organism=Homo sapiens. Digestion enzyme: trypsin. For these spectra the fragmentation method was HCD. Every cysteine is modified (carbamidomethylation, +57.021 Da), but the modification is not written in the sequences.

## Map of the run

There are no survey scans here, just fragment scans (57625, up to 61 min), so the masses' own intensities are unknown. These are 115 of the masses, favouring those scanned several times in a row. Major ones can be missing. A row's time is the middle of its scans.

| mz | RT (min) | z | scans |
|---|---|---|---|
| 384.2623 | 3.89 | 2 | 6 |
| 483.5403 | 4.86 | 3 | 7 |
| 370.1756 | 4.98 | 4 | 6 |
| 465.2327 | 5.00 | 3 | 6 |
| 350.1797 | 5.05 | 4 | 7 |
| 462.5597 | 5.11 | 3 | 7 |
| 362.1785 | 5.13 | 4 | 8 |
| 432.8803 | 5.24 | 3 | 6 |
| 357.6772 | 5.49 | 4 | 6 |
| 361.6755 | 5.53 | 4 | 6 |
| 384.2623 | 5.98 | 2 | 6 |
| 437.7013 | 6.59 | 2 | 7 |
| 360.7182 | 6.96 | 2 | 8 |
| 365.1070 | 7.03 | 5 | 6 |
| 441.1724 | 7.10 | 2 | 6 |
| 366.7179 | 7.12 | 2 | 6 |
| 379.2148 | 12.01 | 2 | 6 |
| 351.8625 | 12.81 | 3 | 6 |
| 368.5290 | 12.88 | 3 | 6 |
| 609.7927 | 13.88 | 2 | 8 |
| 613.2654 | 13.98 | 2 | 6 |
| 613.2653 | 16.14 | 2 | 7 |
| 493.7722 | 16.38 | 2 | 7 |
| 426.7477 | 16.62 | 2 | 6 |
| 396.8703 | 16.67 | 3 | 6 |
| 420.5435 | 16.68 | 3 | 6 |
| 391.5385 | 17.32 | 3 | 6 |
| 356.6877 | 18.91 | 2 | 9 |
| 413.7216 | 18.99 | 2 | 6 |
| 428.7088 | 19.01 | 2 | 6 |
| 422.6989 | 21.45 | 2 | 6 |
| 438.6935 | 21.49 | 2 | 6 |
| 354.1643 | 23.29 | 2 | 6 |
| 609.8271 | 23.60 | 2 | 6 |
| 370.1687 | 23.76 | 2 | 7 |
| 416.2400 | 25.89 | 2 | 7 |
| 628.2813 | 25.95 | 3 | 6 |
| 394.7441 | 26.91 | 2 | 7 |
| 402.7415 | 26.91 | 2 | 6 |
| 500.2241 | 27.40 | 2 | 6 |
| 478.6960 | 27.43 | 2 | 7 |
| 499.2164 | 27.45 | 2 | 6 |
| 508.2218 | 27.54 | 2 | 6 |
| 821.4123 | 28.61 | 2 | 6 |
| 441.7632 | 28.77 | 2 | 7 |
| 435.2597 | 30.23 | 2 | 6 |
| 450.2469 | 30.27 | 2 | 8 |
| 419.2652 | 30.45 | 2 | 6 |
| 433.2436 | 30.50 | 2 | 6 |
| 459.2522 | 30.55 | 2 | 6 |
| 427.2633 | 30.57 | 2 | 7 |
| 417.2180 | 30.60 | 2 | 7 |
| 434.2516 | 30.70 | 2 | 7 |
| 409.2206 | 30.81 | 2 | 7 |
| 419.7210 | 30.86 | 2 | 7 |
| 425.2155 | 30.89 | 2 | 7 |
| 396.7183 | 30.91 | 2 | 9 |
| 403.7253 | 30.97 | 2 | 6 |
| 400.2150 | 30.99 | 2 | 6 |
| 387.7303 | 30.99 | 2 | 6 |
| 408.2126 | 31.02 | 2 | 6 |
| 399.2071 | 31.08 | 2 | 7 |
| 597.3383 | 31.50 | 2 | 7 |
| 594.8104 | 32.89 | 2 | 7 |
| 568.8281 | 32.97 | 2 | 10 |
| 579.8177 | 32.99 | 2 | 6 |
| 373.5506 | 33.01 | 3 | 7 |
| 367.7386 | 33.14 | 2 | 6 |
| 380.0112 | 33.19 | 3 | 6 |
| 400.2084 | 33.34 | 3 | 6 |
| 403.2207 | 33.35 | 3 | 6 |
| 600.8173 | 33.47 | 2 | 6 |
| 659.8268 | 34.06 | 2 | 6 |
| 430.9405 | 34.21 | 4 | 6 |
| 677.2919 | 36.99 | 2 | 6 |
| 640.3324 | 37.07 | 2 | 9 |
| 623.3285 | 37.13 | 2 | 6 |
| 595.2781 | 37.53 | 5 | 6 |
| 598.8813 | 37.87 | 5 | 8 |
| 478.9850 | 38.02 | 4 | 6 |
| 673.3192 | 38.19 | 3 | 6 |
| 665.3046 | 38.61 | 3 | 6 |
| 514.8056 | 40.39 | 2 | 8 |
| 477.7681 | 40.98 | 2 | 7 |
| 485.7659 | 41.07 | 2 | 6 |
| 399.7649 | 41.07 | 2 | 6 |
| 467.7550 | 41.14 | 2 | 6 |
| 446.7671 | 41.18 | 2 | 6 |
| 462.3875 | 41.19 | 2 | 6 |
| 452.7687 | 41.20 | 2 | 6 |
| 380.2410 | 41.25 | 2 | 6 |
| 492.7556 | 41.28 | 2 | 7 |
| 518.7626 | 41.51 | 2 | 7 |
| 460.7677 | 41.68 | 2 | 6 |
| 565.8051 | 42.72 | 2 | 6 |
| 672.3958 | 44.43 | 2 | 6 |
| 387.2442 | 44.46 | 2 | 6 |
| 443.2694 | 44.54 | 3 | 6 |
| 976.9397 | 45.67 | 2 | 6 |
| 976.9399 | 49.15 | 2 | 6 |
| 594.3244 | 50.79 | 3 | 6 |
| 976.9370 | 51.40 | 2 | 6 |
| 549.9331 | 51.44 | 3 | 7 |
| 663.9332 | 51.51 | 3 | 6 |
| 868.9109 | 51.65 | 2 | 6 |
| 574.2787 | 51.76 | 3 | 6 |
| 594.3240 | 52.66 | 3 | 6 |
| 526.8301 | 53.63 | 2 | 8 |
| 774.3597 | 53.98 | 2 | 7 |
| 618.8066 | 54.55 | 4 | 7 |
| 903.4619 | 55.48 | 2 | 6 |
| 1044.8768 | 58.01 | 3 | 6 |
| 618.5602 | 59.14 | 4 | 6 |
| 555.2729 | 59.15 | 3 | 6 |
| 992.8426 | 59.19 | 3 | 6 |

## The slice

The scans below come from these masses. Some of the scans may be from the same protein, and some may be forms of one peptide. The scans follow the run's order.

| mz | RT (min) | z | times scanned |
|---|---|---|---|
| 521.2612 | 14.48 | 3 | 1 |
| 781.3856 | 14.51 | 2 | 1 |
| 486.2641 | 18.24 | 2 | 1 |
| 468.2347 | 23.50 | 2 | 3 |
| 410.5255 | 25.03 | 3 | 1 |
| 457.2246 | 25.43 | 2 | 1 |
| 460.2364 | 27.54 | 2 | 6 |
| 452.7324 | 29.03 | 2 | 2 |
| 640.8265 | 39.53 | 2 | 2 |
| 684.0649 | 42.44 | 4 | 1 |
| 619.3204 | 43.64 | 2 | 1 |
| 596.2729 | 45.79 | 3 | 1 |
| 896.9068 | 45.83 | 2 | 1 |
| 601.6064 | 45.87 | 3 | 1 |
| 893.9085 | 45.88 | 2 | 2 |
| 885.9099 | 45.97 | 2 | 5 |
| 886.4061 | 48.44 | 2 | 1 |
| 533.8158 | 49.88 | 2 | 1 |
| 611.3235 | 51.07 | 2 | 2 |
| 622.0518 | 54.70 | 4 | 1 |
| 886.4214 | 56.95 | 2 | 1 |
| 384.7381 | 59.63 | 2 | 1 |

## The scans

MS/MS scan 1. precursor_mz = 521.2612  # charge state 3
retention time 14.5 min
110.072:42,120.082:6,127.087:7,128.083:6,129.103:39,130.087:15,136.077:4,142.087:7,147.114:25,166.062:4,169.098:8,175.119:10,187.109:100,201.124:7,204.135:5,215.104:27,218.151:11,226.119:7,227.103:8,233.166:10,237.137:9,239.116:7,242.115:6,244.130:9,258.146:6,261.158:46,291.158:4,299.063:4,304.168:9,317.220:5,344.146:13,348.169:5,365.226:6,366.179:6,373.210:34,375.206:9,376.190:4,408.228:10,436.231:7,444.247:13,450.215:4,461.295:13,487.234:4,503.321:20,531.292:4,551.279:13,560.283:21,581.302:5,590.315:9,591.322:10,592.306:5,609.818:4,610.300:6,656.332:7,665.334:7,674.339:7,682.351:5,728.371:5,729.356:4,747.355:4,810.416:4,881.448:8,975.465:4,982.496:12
Putative peptide: DVEVHTAQTHAPEK (99%)
Annotated peaks: 147.114 y1 | 373.210 y3 | 187.109 y3^2 | 444.247 y4 | 581.302 y5 | 291.158 y5^2 | 682.351 y6 | 810.416 y7 | 881.448 y8 | 982.496 y9 | 560.283 y10^2 | 609.818 y11^2 | 674.339 y12^2 | 215.104 b2 | 344.146 b3 | 129.103 y1-H2O | 130.087 y1-NH3 | 258.146 y2-H2O | 665.334 y6-NH3 | 551.279 y10-H2O^2 | 169.098 internal AP | 227.103 internal PE | 237.137 internal VH | 239.116 internal HT | 348.169 internal EVH-H2O | 366.179 internal EVH | 110.072 imm(H)

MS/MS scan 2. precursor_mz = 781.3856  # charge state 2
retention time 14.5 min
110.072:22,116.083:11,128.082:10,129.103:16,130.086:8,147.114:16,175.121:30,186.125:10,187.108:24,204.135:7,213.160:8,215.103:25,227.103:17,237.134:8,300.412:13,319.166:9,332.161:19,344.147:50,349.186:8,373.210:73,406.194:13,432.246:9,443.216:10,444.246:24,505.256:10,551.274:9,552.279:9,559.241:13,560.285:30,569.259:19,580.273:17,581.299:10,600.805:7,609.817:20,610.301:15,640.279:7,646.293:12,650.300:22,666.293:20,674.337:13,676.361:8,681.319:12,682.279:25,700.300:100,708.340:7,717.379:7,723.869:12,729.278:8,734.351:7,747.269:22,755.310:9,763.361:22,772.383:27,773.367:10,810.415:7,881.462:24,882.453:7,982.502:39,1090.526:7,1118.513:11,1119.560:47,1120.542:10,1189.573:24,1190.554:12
The same neutral mass as scan 1, in a different charge state and at about the same time. The peaks in common include that scan's y4, y5, y7, y8, y9, y10^2, y11^2 and y12^2.
Putative peptide: DVEVHTAQTHAPEK (99%)
Annotated peaks: 147.114 y1 | 373.210 y3 | 444.246 y4 | 581.299 y5 | 810.415 y7 | 881.462 y8 | 982.502 y9 | 1119.560 y10 | 560.285 y10^2 | 609.817 y11^2 | 674.337 y12^2 | 723.869 y13^2 | 215.103 b2 | 344.147 b3 | 443.216 b4 | 580.273 b5 | 681.319 b6 | 1118.513 b10 | 1189.573 b11 | 708.340 b13^2 | 129.103 y1-H2O | 130.086 y1-NH3 | 551.274 y10-H2O^2 | 600.805 y11-H2O^2 | 734.351 b7-H2O | 187.108 a2 | 552.279 a5 | 1090.526 a10 | 772.383 p-H2O^2 | 227.103 internal PE | 237.134 internal VH | 110.072 imm(H)

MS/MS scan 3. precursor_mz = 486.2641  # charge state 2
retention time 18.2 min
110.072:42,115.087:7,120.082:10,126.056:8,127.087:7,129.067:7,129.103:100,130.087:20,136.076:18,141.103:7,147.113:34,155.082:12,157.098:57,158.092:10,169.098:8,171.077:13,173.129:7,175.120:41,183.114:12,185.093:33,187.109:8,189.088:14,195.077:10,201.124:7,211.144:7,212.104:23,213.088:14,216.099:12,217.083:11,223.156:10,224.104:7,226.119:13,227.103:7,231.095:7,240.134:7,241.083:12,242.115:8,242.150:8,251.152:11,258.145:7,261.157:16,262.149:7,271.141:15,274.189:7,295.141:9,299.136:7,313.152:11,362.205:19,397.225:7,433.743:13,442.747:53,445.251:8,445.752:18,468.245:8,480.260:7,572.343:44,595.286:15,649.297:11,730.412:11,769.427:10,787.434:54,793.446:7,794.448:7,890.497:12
Putative peptide: SPGGTPLTNK (99%)
Source protein: Proline-rich protein 11 (PRR11, Q96HE9)
Annotated peaks: 147.113 y1 | 261.157 y2 | 362.205 y3 | 572.343 y5 | 730.412 y7 | 787.434 y8 | 442.747 y9^2 | 185.093 b2 | 242.115 b3 | 299.136 b4 | 129.103 y1-H2O | 130.087 y1-NH3 | 769.427 y8-H2O | 433.743 y9-H2O^2 | 224.104 b3-H2O | 157.098 a2 | 271.141 a4 | 212.104 internal PGG | 216.099 internal GGT | 313.152 internal PGGT

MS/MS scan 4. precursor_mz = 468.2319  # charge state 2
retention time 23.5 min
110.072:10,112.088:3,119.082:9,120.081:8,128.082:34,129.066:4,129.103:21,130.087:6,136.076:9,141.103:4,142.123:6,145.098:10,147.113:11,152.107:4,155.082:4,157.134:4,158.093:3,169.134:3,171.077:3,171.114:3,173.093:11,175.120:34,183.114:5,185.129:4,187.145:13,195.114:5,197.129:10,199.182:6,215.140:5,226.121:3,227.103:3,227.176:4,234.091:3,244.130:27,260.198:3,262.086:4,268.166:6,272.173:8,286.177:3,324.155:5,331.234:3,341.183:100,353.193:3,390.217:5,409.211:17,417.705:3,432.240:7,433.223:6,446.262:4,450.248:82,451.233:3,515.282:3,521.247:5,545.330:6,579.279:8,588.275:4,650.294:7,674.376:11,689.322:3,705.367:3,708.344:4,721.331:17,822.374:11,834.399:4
Putative peptide: LTAEQW[Dioxidation]R (90%)
Annotated peaks: 175.120 y1 | 521.247 y3 | 650.294 y4 | 721.331 y5 | 822.374 y6 | 215.140 b2 | 286.177 b3 | 158.093 y1-NH3 | 197.129 b2-H2O | 268.166 b3-H2O | 187.145 a2 | 112.088 imm(R-NH3)

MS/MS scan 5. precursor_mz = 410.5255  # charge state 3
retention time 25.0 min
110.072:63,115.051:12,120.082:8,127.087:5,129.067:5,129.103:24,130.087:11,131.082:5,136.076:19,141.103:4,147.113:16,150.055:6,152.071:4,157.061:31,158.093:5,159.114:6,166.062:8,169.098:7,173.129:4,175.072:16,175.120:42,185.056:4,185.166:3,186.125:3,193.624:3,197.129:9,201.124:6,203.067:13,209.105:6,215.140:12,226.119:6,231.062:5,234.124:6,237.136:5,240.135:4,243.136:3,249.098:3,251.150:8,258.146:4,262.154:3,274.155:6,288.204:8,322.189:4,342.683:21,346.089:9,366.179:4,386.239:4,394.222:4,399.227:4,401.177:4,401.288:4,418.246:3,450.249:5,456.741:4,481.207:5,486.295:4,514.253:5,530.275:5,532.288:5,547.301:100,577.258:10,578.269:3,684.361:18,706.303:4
Putative peptide: SDDDIHPQFR (99%)
Source protein: Protein N-terminal glutamine amidohydrolase (NTAQ1, Q96HA8)
Annotated peaks: 175.120 y1 | 322.189 y2 | 450.249 y3 | 547.301 y4 | 274.155 y4^2 | 684.361 y5 | 342.683 y5^2 | 399.227 y6^2 | 456.741 y7^2 | 514.253 y8^2 | 203.067 b2 | 158.093 y1-NH3 | 530.275 y4-NH3 | 185.056 b2-H2O | 175.072 a2 | 226.119 internal PQ | 231.062 internal DD | 251.150 internal IH | 346.089 internal DDD | 366.179 internal DIH | 481.207 internal DDIH | 110.072 imm(H) | 120.082 imm(F)

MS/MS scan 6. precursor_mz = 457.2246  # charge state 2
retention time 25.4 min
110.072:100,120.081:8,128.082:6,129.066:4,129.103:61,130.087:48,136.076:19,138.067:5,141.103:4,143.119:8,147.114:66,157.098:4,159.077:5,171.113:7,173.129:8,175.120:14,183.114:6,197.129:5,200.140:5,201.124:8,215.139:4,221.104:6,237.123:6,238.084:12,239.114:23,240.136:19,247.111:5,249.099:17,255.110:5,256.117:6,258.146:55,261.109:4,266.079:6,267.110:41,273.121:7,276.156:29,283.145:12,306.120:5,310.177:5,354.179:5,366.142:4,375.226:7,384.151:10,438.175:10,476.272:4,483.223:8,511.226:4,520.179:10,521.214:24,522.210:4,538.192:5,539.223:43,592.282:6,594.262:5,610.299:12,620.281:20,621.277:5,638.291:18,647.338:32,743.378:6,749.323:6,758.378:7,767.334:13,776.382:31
Putative peptide: KEENHEK (30%)
Source protein: Delayed-rectifier potassium channel regulatory subunit KCNS3 (KCNS3, Q9BQ31), if the peptide is right
Annotated peaks: 147.114 y1 | 276.156 y2 | 258.146 b2 | 638.291 b5 | 767.334 b6 | 129.103 y1-H2O | 130.087 y1-NH3 | 240.136 b2-H2O | 483.223 b4-H2O | 620.281 b5-H2O | 749.323 b6-H2O | 610.299 a5 | 110.072 imm(H)

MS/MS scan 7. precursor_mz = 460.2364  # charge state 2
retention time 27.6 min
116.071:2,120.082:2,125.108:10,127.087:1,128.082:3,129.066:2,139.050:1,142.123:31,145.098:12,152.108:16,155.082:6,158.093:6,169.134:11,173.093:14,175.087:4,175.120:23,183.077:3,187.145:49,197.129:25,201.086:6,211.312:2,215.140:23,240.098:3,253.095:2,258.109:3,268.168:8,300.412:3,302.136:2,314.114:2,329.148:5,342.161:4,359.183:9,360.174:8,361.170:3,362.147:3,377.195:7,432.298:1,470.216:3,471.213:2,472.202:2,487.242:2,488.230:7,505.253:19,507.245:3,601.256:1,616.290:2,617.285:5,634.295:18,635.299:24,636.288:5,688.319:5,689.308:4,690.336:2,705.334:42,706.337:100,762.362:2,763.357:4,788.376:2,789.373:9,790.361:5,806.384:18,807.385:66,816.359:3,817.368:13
Relative to scan 4, this peptide measures about 15.99 Da lighter. The peaks in common include that scan's b2 and y1. Shifted by that mass: scan 4's y3 to 505.253, y4 to 634.295, y5 to 705.334, y6 to 806.384.
Putative peptide: LTAEQW[Oxidation]R (90%)
Annotated peaks: 175.120 y1 | 377.195 y2 | 505.253 y3 | 634.295 y4 | 705.334 y5 | 806.384 y6 | 215.140 b2 | 158.093 y1-NH3 | 359.183 y2-H2O | 487.242 y3-H2O | 488.230 y3-NH3 | 616.290 y4-H2O | 788.376 y6-H2O | 197.129 b2-H2O | 268.168 b3-H2O | 187.145 a2 | 302.136 internal TAE | 329.148 internal AEQ

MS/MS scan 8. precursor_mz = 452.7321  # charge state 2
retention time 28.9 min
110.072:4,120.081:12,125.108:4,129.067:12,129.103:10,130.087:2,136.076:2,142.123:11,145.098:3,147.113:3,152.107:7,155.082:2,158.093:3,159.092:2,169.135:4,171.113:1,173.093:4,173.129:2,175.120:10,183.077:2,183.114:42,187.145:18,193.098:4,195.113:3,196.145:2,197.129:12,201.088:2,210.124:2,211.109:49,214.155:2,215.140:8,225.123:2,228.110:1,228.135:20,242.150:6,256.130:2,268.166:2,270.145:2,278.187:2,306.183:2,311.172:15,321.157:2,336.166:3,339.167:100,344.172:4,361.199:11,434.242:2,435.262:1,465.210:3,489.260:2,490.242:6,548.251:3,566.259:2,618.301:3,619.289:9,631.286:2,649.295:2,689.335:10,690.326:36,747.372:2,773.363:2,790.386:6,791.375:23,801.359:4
Against scan 7, this peptide measures about 15.01 Da lighter. Recurring here: scan 7's b2 and y1. Shifted by that mass: scan 7's y3 to 490.242, y4 to 619.289, y5 to 690.326, y6 to 791.375.
Putative peptide: LTAEQ[Deamidated]WR (99%)
Annotated peaks: 175.120 y1 | 361.199 y2 | 490.242 y3 | 619.289 y4 | 690.326 y5 | 791.375 y6 | 215.140 b2 | 158.093 y1-NH3 | 344.172 y2-NH3 | 773.363 y6-H2O | 197.129 b2-H2O | 268.166 b3-H2O | 187.145 a2 | 159.092 imm(W)

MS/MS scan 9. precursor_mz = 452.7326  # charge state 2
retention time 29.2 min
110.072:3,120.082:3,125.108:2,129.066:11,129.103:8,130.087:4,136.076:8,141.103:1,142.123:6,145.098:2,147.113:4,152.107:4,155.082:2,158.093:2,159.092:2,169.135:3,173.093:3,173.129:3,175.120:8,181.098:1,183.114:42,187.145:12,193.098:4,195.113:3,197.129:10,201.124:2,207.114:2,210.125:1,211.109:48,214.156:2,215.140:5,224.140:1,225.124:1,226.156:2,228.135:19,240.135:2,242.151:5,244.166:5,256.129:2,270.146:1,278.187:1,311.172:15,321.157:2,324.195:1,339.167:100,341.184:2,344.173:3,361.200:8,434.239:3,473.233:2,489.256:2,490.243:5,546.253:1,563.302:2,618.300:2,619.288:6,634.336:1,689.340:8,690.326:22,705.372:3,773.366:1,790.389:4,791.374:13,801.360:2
The same precursor as scan 8 and at about the same time. Shared peaks include that scan's b2, y1, y2, y3, y4, y5 and y6.
Putative peptide: LTAEQ[Deamidated]WR (99%)
Annotated peaks: 175.120 y1 | 361.200 y2 | 490.243 y3 | 619.288 y4 | 690.326 y5 | 791.374 y6 | 215.140 b2 | 158.093 y1-NH3 | 344.173 y2-NH3 | 773.366 y6-H2O | 197.129 b2-H2O | 187.145 a2 | 159.092 imm(W)

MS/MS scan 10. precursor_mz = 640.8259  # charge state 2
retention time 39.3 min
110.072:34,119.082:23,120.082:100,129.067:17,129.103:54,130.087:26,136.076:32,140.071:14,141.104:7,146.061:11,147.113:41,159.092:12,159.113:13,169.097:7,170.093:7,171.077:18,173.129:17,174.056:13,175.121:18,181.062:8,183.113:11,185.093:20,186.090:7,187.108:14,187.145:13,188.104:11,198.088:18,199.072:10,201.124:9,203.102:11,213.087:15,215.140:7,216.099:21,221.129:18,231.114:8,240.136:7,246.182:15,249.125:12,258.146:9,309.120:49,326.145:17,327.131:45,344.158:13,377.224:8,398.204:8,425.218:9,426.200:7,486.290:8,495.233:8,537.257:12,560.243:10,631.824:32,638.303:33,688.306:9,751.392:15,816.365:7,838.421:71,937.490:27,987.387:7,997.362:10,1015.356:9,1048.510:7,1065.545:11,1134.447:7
Putative peptide: QSQVSITCMVK (99%)
Annotated peaks: 147.113 y1 | 246.182 y2 | 377.224 y3 | 537.257 y4 | 638.303 y5 | 751.392 y6 | 838.421 y7 | 937.490 y8 | 1065.545 y9 | 216.099 b2 | 344.158 b3 | 129.103 y1-H2O | 130.087 y1-NH3 | 198.088 b2-H2O | 199.072 b2-NH3 | 326.145 b3-H2O | 327.131 b3-NH3 | 425.218 b4-H2O | 426.200 b4-NH3 | 188.104 a2 | 631.824 p-H2O^2

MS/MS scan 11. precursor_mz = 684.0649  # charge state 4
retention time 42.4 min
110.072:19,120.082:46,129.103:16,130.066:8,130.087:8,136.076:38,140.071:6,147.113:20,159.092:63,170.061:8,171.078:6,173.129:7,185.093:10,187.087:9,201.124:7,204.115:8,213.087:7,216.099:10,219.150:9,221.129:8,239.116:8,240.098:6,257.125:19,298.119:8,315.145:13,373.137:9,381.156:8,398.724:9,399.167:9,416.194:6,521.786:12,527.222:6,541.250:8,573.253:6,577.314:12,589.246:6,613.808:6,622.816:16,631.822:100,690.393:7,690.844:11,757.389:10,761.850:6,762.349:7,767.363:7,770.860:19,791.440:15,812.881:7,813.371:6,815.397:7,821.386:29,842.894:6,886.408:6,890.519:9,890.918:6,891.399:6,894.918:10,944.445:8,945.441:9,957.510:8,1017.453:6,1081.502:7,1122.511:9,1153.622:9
Putative peptide: ETWQQGNTFTCSVLHEGLHNHHT (90%)
Annotated peaks: 257.125 y2 | 815.397 y7 | 944.445 y8 | 1081.502 y9 | 541.250 y9^2 | 690.844 y12^2 | 770.860 y13^2 | 821.386 y14^2 | 894.918 y15^2 | 945.441 y16^2 | 239.116 y2-H2O | 761.850 y13-H2O^2 | 762.349 y13-NH3^2 | 812.881 y14-NH3^2 | 213.087 b2-H2O | 399.167 b3-H2O | 527.222 b4-H2O | 886.408 b15-H2O^2 | 416.194 internal TWQ | 110.072 imm(H) | 120.082 imm(F) | 159.092 imm(W)

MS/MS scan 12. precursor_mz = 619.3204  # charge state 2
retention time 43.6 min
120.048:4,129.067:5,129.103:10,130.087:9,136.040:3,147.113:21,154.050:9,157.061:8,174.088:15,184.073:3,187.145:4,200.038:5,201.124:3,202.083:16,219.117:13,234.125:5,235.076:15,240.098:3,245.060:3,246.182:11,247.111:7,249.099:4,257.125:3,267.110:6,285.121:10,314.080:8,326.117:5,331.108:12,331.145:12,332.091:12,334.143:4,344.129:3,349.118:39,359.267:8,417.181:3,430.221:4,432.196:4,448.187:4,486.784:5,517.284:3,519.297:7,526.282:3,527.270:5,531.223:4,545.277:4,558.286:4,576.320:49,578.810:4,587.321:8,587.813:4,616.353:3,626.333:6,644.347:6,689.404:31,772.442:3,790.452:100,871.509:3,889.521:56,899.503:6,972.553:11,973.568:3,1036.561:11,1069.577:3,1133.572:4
Putative peptide: NSM[Oxidation]VTLGCLVK (99%)
Annotated peaks: 147.113 y1 | 246.182 y2 | 359.267 y3 | 519.297 y4 | 576.320 y5 | 689.404 y6 | 790.452 y7 | 889.521 y8 | 1036.561 y9 | 202.083 b2 | 349.118 b3 | 448.187 b4 | 129.103 y1-H2O | 130.087 y1-NH3 | 772.442 y7-H2O | 871.509 y8-H2O | 972.553 y9-CH4SO | 184.073 b2-H2O | 285.121 b3-CH4SO | 331.108 b3-H2O | 332.091 b3-NH3 | 531.223 b5-H2O | 174.088 a2 | 587.321 p-CH4SO^2 | 201.124 internal VT | 219.117 internal M[Oxidation]V-CO | 235.076 internal SM[Oxidation] | 247.111 internal M[Oxidation]V | 331.145 internal LGC | 334.143 internal SM[Oxidation]V | 432.196 internal TLGC

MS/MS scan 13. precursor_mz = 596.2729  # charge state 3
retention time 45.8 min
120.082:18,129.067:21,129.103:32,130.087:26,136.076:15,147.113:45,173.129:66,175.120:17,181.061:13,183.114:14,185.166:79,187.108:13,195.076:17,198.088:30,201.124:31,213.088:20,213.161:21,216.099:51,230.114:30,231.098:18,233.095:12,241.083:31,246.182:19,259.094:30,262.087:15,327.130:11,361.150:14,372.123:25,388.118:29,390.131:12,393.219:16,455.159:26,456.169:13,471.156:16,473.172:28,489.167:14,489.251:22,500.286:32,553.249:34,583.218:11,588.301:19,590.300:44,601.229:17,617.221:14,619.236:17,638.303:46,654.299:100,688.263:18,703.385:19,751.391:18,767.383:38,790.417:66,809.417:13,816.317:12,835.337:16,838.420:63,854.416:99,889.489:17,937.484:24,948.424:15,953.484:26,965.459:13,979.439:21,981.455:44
Putative peptide: EEMTQSQVSITCM[Oxidation]VK (99%)
Annotated peaks: 147.113 y1 | 246.182 y2 | 393.219 y3 | 553.249 y4 | 654.299 y5 | 767.383 y6 | 854.416 y7 | 953.484 y8 | 259.094 b2 | 390.131 b3 | 619.236 b5 | 129.103 y1-H2O | 130.087 y1-NH3 | 489.251 y4-CH4SO | 590.300 y5-CH4SO | 703.385 y6-CH4SO | 790.417 y7-CH4SO | 889.489 y8-CH4SO | 241.083 b2-H2O | 372.123 b3-H2O | 473.172 b4-H2O | 601.229 b5-H2O | 688.263 b6-H2O | 816.317 b7-H2O | 231.098 a2

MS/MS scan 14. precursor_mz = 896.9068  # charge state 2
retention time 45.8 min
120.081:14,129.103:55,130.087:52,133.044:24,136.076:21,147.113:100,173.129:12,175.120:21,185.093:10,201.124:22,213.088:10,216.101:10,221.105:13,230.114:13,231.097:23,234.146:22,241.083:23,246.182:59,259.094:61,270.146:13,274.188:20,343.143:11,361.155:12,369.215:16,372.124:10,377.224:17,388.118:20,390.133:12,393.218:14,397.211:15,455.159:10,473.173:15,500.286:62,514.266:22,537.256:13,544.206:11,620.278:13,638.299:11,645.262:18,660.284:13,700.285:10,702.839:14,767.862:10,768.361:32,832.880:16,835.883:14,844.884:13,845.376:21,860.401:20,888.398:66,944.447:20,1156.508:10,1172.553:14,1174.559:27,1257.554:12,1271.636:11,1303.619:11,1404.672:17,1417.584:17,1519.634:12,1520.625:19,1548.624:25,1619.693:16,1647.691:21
Putative peptide: unknown

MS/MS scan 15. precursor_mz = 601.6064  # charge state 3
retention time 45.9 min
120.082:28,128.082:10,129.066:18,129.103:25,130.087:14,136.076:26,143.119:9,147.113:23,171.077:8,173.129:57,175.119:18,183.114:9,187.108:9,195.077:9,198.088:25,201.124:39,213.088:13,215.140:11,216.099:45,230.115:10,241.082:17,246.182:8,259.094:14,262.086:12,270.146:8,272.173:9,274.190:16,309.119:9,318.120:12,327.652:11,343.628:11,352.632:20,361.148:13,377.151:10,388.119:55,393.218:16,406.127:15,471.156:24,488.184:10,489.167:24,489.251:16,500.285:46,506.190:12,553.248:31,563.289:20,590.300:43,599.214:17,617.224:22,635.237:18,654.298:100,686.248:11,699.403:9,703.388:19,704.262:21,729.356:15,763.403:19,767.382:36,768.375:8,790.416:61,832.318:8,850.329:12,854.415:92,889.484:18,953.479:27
Against scan 13, this peptide measures about 16.00 Da heavier. The peaks in common include that scan's y1, y2, y3, y4, y5, y6, y7 and y8. Shifted by that mass: scan 13's b3 to 406.127, b5 to 635.237.
Putative peptide: EEM[Oxidation]TQSQVSITCM[Oxidation]VK (99%)
Annotated peaks: 147.113 y1 | 246.182 y2 | 393.218 y3 | 553.248 y4 | 654.298 y5 | 327.652 y5^2 | 767.382 y6 | 854.415 y7 | 953.479 y8 | 259.094 b2 | 406.127 b3 | 635.237 b5 | 850.329 b7 | 129.103 y1-H2O | 130.087 y1-NH3 | 489.251 y4-CH4SO | 590.300 y5-CH4SO | 703.388 y6-CH4SO | 790.416 y7-CH4SO | 889.484 y8-CH4SO | 241.082 b2-H2O | 388.119 b3-H2O | 489.167 b4-H2O | 617.224 b5-H2O | 704.262 b6-H2O | 832.318 b7-H2O | 173.129 internal SI-CO | 183.114 internal SI-H2O | 187.108 internal VS | 198.088 internal QS-H2O | 201.124 internal SI | 215.140 internal IT | 216.099 internal QS | 230.115 internal TQ | 262.086 internal TC | 377.151 internal M[Oxidation]TQ | 506.190 internal EM[Oxidation]TQ

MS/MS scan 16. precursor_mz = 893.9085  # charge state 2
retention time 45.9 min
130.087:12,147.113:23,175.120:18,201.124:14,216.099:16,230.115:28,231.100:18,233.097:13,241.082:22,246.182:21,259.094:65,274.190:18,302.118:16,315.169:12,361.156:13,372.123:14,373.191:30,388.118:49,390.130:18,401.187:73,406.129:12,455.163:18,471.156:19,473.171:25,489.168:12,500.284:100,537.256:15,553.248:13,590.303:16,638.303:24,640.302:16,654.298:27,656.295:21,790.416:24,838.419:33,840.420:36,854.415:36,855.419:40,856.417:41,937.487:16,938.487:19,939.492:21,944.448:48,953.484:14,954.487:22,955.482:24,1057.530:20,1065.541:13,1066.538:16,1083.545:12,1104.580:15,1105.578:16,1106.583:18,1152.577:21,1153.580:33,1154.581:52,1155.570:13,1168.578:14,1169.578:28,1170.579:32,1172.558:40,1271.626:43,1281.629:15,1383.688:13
Same neutral mass as scan 13, in a different charge state and at about the same time. A modification may sit on another residue here, which would move the fragments between the two sites. Shared peaks include scan 13's b2, y1 and y2.
Putative peptide: EEM[Oxidation]TQSQVSITCMVK (85%) or EEMTQSQVSITCM[Oxidation]VK (15%)
Annotated peaks for the first candidate: 147.113 y1 | 246.182 y2 | 537.256 y4 | 638.303 y5 | 838.419 y7 | 937.487 y8 | 1065.541 y9 | 1152.577 y10 | 259.094 b2 | 406.129 b3 | 130.087 y1-NH3 | 241.082 b2-H2O | 388.118 b3-H2O | 489.168 b4-H2O | 231.100 a2 | 315.169 internal SQV | 938.487 y8 iso1 | 939.492 y8 iso2 | 1066.538 y9 iso1

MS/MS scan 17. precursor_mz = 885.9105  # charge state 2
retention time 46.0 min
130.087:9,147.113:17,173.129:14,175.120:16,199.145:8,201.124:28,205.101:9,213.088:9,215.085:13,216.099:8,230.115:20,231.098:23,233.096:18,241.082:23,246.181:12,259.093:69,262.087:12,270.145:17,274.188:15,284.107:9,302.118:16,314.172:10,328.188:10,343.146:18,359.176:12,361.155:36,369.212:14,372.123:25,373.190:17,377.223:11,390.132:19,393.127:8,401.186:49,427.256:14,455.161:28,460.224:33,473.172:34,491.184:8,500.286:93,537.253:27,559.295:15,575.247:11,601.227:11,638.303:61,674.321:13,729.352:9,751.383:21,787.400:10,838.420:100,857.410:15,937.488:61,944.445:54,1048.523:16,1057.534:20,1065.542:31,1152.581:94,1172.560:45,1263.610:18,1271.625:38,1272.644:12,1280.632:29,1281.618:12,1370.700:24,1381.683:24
Relative to scan 13, the neutral mass is about 15.99 Da lighter. Shared peaks include scan 13's b2, b3, y1 and y2. Shifted by that mass: that scan's y3 to 377.223, y4 to 537.253, y5 to 638.303, y6 to 751.383, y7 to 838.420.
Putative peptide: EEMTQSQVSITCMVK (99%)
Annotated peaks: 147.113 y1 | 246.181 y2 | 377.223 y3 | 537.253 y4 | 638.303 y5 | 751.383 y6 | 838.420 y7 | 937.488 y8 | 1065.542 y9 | 1152.581 y10 | 1280.632 y11 | 1381.683 y12 | 259.093 b2 | 390.132 b3 | 491.184 b4 | 130.087 y1-NH3 | 1048.523 y9-NH3 | 1263.610 y11-NH3 | 241.082 b2-H2O | 372.123 b3-H2O | 473.172 b4-H2O | 601.227 b5-H2O | 231.098 a2 | 173.129 internal SI-CO | 201.124 internal SI | 205.101 internal MT-CO | 215.085 internal MT-H2O | 216.099 internal QS | 230.115 internal TQ | 233.096 internal MT | 262.087 internal TC | 343.146 internal MTQ-H2O | 361.155 internal MTQ | 393.127 internal TCM

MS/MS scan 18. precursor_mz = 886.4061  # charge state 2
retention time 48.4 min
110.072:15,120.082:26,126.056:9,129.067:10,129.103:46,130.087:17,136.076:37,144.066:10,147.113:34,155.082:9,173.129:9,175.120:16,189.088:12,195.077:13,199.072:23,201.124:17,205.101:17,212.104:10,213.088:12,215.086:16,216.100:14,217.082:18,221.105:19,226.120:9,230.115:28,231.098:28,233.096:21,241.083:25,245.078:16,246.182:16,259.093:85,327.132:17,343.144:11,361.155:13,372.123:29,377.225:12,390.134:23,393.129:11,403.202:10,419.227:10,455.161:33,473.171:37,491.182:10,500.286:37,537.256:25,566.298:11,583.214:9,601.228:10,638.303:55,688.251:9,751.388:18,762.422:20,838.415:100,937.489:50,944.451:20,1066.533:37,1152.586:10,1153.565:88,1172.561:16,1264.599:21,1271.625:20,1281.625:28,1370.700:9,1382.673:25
Relative to scan 17, this peptide measures about 0.99 Da heavier. Shared peaks include that scan's y1, y2, y3, y4, y5, y6, y7 and y8. Moved by the same mass: scan 17's y9 to 1066.533, y10 to 1153.565, y11 to 1281.625, y12 to 1382.673.
Putative peptide: EEMTQSQ[Deamidated]VSITCMVK (99%)
Annotated peaks: 147.113 y1 | 246.182 y2 | 377.225 y3 | 537.256 y4 | 638.303 y5 | 751.388 y6 | 838.415 y7 | 937.489 y8 | 1066.533 y9 | 1153.565 y10 | 1281.625 y11 | 1382.673 y12 | 259.093 b2 | 390.134 b3 | 491.182 b4 | 129.103 y1-H2O | 130.087 y1-NH3 | 1264.599 y11-NH3 | 241.083 b2-H2O | 372.123 b3-H2O | 473.171 b4-H2O | 601.228 b5-H2O | 231.098 a2 | 173.129 internal SI-CO | 189.088 internal SQ[Deamidated]-CO | 199.072 internal SQ[Deamidated]-H2O | 201.124 internal SI | 205.101 internal MT-CO | 212.104 internal TQ-H2O | 215.086 internal MT-H2O | 216.100 internal QS | 217.082 internal SQ[Deamidated] | 230.115 internal TQ | 233.096 internal MT | 343.144 internal MTQ-H2O | 361.155 internal MTQ | 393.129 internal TCM

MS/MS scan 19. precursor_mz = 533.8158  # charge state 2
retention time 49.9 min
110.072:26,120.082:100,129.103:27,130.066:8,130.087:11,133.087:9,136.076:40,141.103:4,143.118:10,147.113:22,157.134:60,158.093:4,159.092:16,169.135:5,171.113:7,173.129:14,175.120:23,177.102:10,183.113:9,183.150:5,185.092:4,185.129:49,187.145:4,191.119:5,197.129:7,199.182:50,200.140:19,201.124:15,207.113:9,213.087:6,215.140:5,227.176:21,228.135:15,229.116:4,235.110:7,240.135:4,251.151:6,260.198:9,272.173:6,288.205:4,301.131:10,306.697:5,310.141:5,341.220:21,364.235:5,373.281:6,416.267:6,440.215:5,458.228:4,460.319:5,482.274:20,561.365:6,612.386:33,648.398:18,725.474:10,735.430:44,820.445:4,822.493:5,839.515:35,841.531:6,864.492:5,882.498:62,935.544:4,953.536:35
Putative peptide: IAFSSTSLLK (99%)
Source protein: Acyl-coenzyme A thioesterase 9, mitochondrial (ACOT9, Q9Y305)
Annotated peaks: 147.113 y1 | 260.198 y2 | 373.281 y3 | 460.319 y4 | 561.365 y5 | 648.398 y6 | 735.430 y7 | 882.498 y8 | 953.536 y9 | 185.129 b2 | 129.103 y1-H2O | 130.087 y1-NH3 | 864.492 y8-H2O | 157.134 a2 | 173.129 internal SL-CO | 183.113 internal SL-H2O | 199.182 internal LL-CO | 201.124 internal SL | 207.113 internal FS-CO | 227.176 internal LL | 235.110 internal FS | 120.082 imm(F)

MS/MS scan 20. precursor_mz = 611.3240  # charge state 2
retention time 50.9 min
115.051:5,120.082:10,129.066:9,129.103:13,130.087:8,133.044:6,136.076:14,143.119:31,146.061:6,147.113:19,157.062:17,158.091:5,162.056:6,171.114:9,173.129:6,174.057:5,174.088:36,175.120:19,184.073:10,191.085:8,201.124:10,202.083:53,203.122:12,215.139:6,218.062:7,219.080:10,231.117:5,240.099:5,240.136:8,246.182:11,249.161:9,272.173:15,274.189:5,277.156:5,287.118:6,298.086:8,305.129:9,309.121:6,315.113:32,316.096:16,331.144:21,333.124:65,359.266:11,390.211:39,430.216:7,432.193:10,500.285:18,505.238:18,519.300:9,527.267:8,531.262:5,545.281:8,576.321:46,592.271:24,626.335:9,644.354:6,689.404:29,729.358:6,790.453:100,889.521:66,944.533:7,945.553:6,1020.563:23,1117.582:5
Compared with scan 12, the neutral mass is about 15.99 Da lighter. The peaks in common include scan 12's y1, y2, y3, y4, y5, y6, y7 and y8. Moved by the same mass: scan 12's b3 to 333.124, b4 to 432.193, y9 to 1020.563.
Putative peptide: NSMVTLGCLVK (99%)
Annotated peaks: 147.113 y1 | 246.182 y2 | 359.266 y3 | 519.300 y4 | 576.321 y5 | 689.404 y6 | 790.453 y7 | 889.521 y8 | 1020.563 y9 | 202.083 b2 | 333.124 b3 | 432.193 b4 | 129.103 y1-H2O | 130.087 y1-NH3 | 184.073 b2-H2O | 315.113 b3-H2O | 316.096 b3-NH3 | 174.088 a2 | 305.129 a3 | 143.119 internal LG-CO | 171.114 internal LG | 173.129 internal VT-CO | 191.085 internal SM-CO | 201.124 internal VT | 203.122 internal MV-CO | 215.139 internal TL | 218.062 internal GC | 219.080 internal SM | 231.117 internal MV | 331.144 internal LGC | 430.216 internal GCLV | 133.044 imm(C(cam))

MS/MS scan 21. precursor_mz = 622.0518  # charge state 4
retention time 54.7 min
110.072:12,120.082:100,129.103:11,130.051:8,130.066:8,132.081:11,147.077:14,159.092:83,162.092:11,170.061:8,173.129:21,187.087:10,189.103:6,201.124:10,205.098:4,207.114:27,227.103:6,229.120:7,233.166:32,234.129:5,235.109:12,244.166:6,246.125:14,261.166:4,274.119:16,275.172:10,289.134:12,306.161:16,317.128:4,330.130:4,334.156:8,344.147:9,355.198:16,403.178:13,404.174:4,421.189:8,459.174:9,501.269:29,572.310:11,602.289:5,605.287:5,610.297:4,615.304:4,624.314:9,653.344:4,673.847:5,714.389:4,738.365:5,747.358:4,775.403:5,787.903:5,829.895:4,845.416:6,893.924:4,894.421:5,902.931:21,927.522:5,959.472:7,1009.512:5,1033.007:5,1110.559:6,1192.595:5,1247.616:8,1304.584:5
Putative peptide: FSWFIDDVEVHTAQTHAPEKQ (99%)
Annotated peaks: 147.077 y1 | 275.172 y2 | 501.269 y4 | 572.310 y5 | 1009.512 y9 | 1110.559 y10 | 1247.616 y11 | 624.314 y11^2 | 673.847 y12^2 | 738.365 y13^2 | 787.903 y14^2 | 845.416 y15^2 | 902.931 y16^2 | 602.289 y16^3 | 959.472 y17^2 | 1033.007 y18^2 | 235.109 b2 | 421.189 b3 | 130.051 y1-NH3 | 615.304 y11-H2O^2 | 893.924 y16-H2O^2 | 894.421 y16-NH3^2 | 403.178 b3-H2O | 207.114 a2 | 201.124 internal ID-CO | 227.103 internal PE | 229.120 internal ID | 246.125 internal SW-CO | 274.119 internal SW | 306.161 internal WF-CO | 330.130 internal DDV | 334.156 internal WF | 344.147 internal IDD | 355.198 internal PEK | 459.174 internal DDVE | 110.072 imm(H) | 120.082 imm(F) | 159.092 imm(W)

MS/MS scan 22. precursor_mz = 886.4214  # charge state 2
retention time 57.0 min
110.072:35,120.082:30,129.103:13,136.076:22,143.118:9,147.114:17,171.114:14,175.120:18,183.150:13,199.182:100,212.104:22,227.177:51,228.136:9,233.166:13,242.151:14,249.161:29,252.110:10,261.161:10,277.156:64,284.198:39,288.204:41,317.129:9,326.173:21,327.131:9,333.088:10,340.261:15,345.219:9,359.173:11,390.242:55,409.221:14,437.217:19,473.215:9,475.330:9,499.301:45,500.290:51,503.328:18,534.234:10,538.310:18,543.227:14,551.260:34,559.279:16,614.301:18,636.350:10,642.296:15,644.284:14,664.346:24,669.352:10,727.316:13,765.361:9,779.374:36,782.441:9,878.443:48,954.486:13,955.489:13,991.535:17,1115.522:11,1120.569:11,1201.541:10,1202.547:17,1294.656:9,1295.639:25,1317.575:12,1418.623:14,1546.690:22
Putative peptide: IIGATDSCGDLMFLMK (90%)
Source protein: Chromobox protein homolog 5 (CBX5, P45973)
Annotated peaks: 147.114 y1 | 538.310 y4 | 669.352 y5 | 782.441 y6 | 954.486 y8 | 1201.541 y10 | 227.177 b2 | 284.198 b3 | 129.103 y1-H2O | 199.182 a2 | 242.151 internal IGA | 333.088 internal CGD | 120.082 imm(F) | 955.489 y8 iso1

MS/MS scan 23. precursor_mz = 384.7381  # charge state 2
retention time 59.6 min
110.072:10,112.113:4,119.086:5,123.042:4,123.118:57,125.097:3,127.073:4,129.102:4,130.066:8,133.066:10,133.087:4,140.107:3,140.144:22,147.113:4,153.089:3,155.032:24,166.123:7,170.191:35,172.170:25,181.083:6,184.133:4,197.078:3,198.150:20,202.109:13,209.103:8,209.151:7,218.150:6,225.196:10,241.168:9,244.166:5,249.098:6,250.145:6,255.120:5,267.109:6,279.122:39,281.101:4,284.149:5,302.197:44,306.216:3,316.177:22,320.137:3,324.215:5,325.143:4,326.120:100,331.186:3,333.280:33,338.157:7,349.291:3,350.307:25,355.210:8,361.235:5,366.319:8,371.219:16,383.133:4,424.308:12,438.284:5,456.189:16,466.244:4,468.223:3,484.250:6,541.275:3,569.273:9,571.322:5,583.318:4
Putative peptide: no reliable match

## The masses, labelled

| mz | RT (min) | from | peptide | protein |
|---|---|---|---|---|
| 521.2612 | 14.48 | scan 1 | DVEVHTAQTHAPEK | - |
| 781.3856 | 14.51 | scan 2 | DVEVHTAQTHAPEK | - |
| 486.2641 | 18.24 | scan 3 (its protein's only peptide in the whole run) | SPGGTPLTNK | PRR11 (rests on one peptide) |
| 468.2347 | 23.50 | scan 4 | LTAEQW[Dioxidation]R | - |
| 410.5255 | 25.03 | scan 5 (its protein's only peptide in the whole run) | SDDDIHPQFR | NTAQ1 (rests on one peptide) |
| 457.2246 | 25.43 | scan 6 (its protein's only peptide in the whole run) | KEENHEK (only a guess) | KCNS3, if the peptide is right (rests on one peptide) |
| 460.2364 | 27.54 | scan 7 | LTAEQW[Oxidation]R | - |
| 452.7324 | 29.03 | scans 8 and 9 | LTAEQ[Deamidated]WR | - |
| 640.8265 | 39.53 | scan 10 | QSQVSITCMVK | - |
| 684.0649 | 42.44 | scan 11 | ETWQQGNTFTCSVLHEGLHNHHT | - |
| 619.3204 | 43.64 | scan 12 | NSM[Oxidation]VTLGCLVK | - |
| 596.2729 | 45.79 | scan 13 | EEMTQSQVSITCM[Oxidation]VK | - |
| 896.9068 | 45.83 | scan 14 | unknown | - |
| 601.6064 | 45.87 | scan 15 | EEM[Oxidation]TQSQVSITCM[Oxidation]VK | - |
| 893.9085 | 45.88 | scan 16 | EEM[Oxidation]TQSQVSITCMVK (site uncertain) | - |
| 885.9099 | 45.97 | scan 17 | EEMTQSQVSITCMVK | - |
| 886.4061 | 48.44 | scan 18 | EEMTQSQ[Deamidated]VSITCMVK | - |
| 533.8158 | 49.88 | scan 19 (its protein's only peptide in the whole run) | IAFSSTSLLK | ACOT9 (rests on one peptide) |
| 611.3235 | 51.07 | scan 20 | NSMVTLGCLVK | - |
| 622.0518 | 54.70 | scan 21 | FSWFIDDVEVHTAQTHAPEKQ | - |
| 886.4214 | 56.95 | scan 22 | IIGATDSCGDLMFLMK | CBX5 |
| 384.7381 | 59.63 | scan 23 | unknown | - |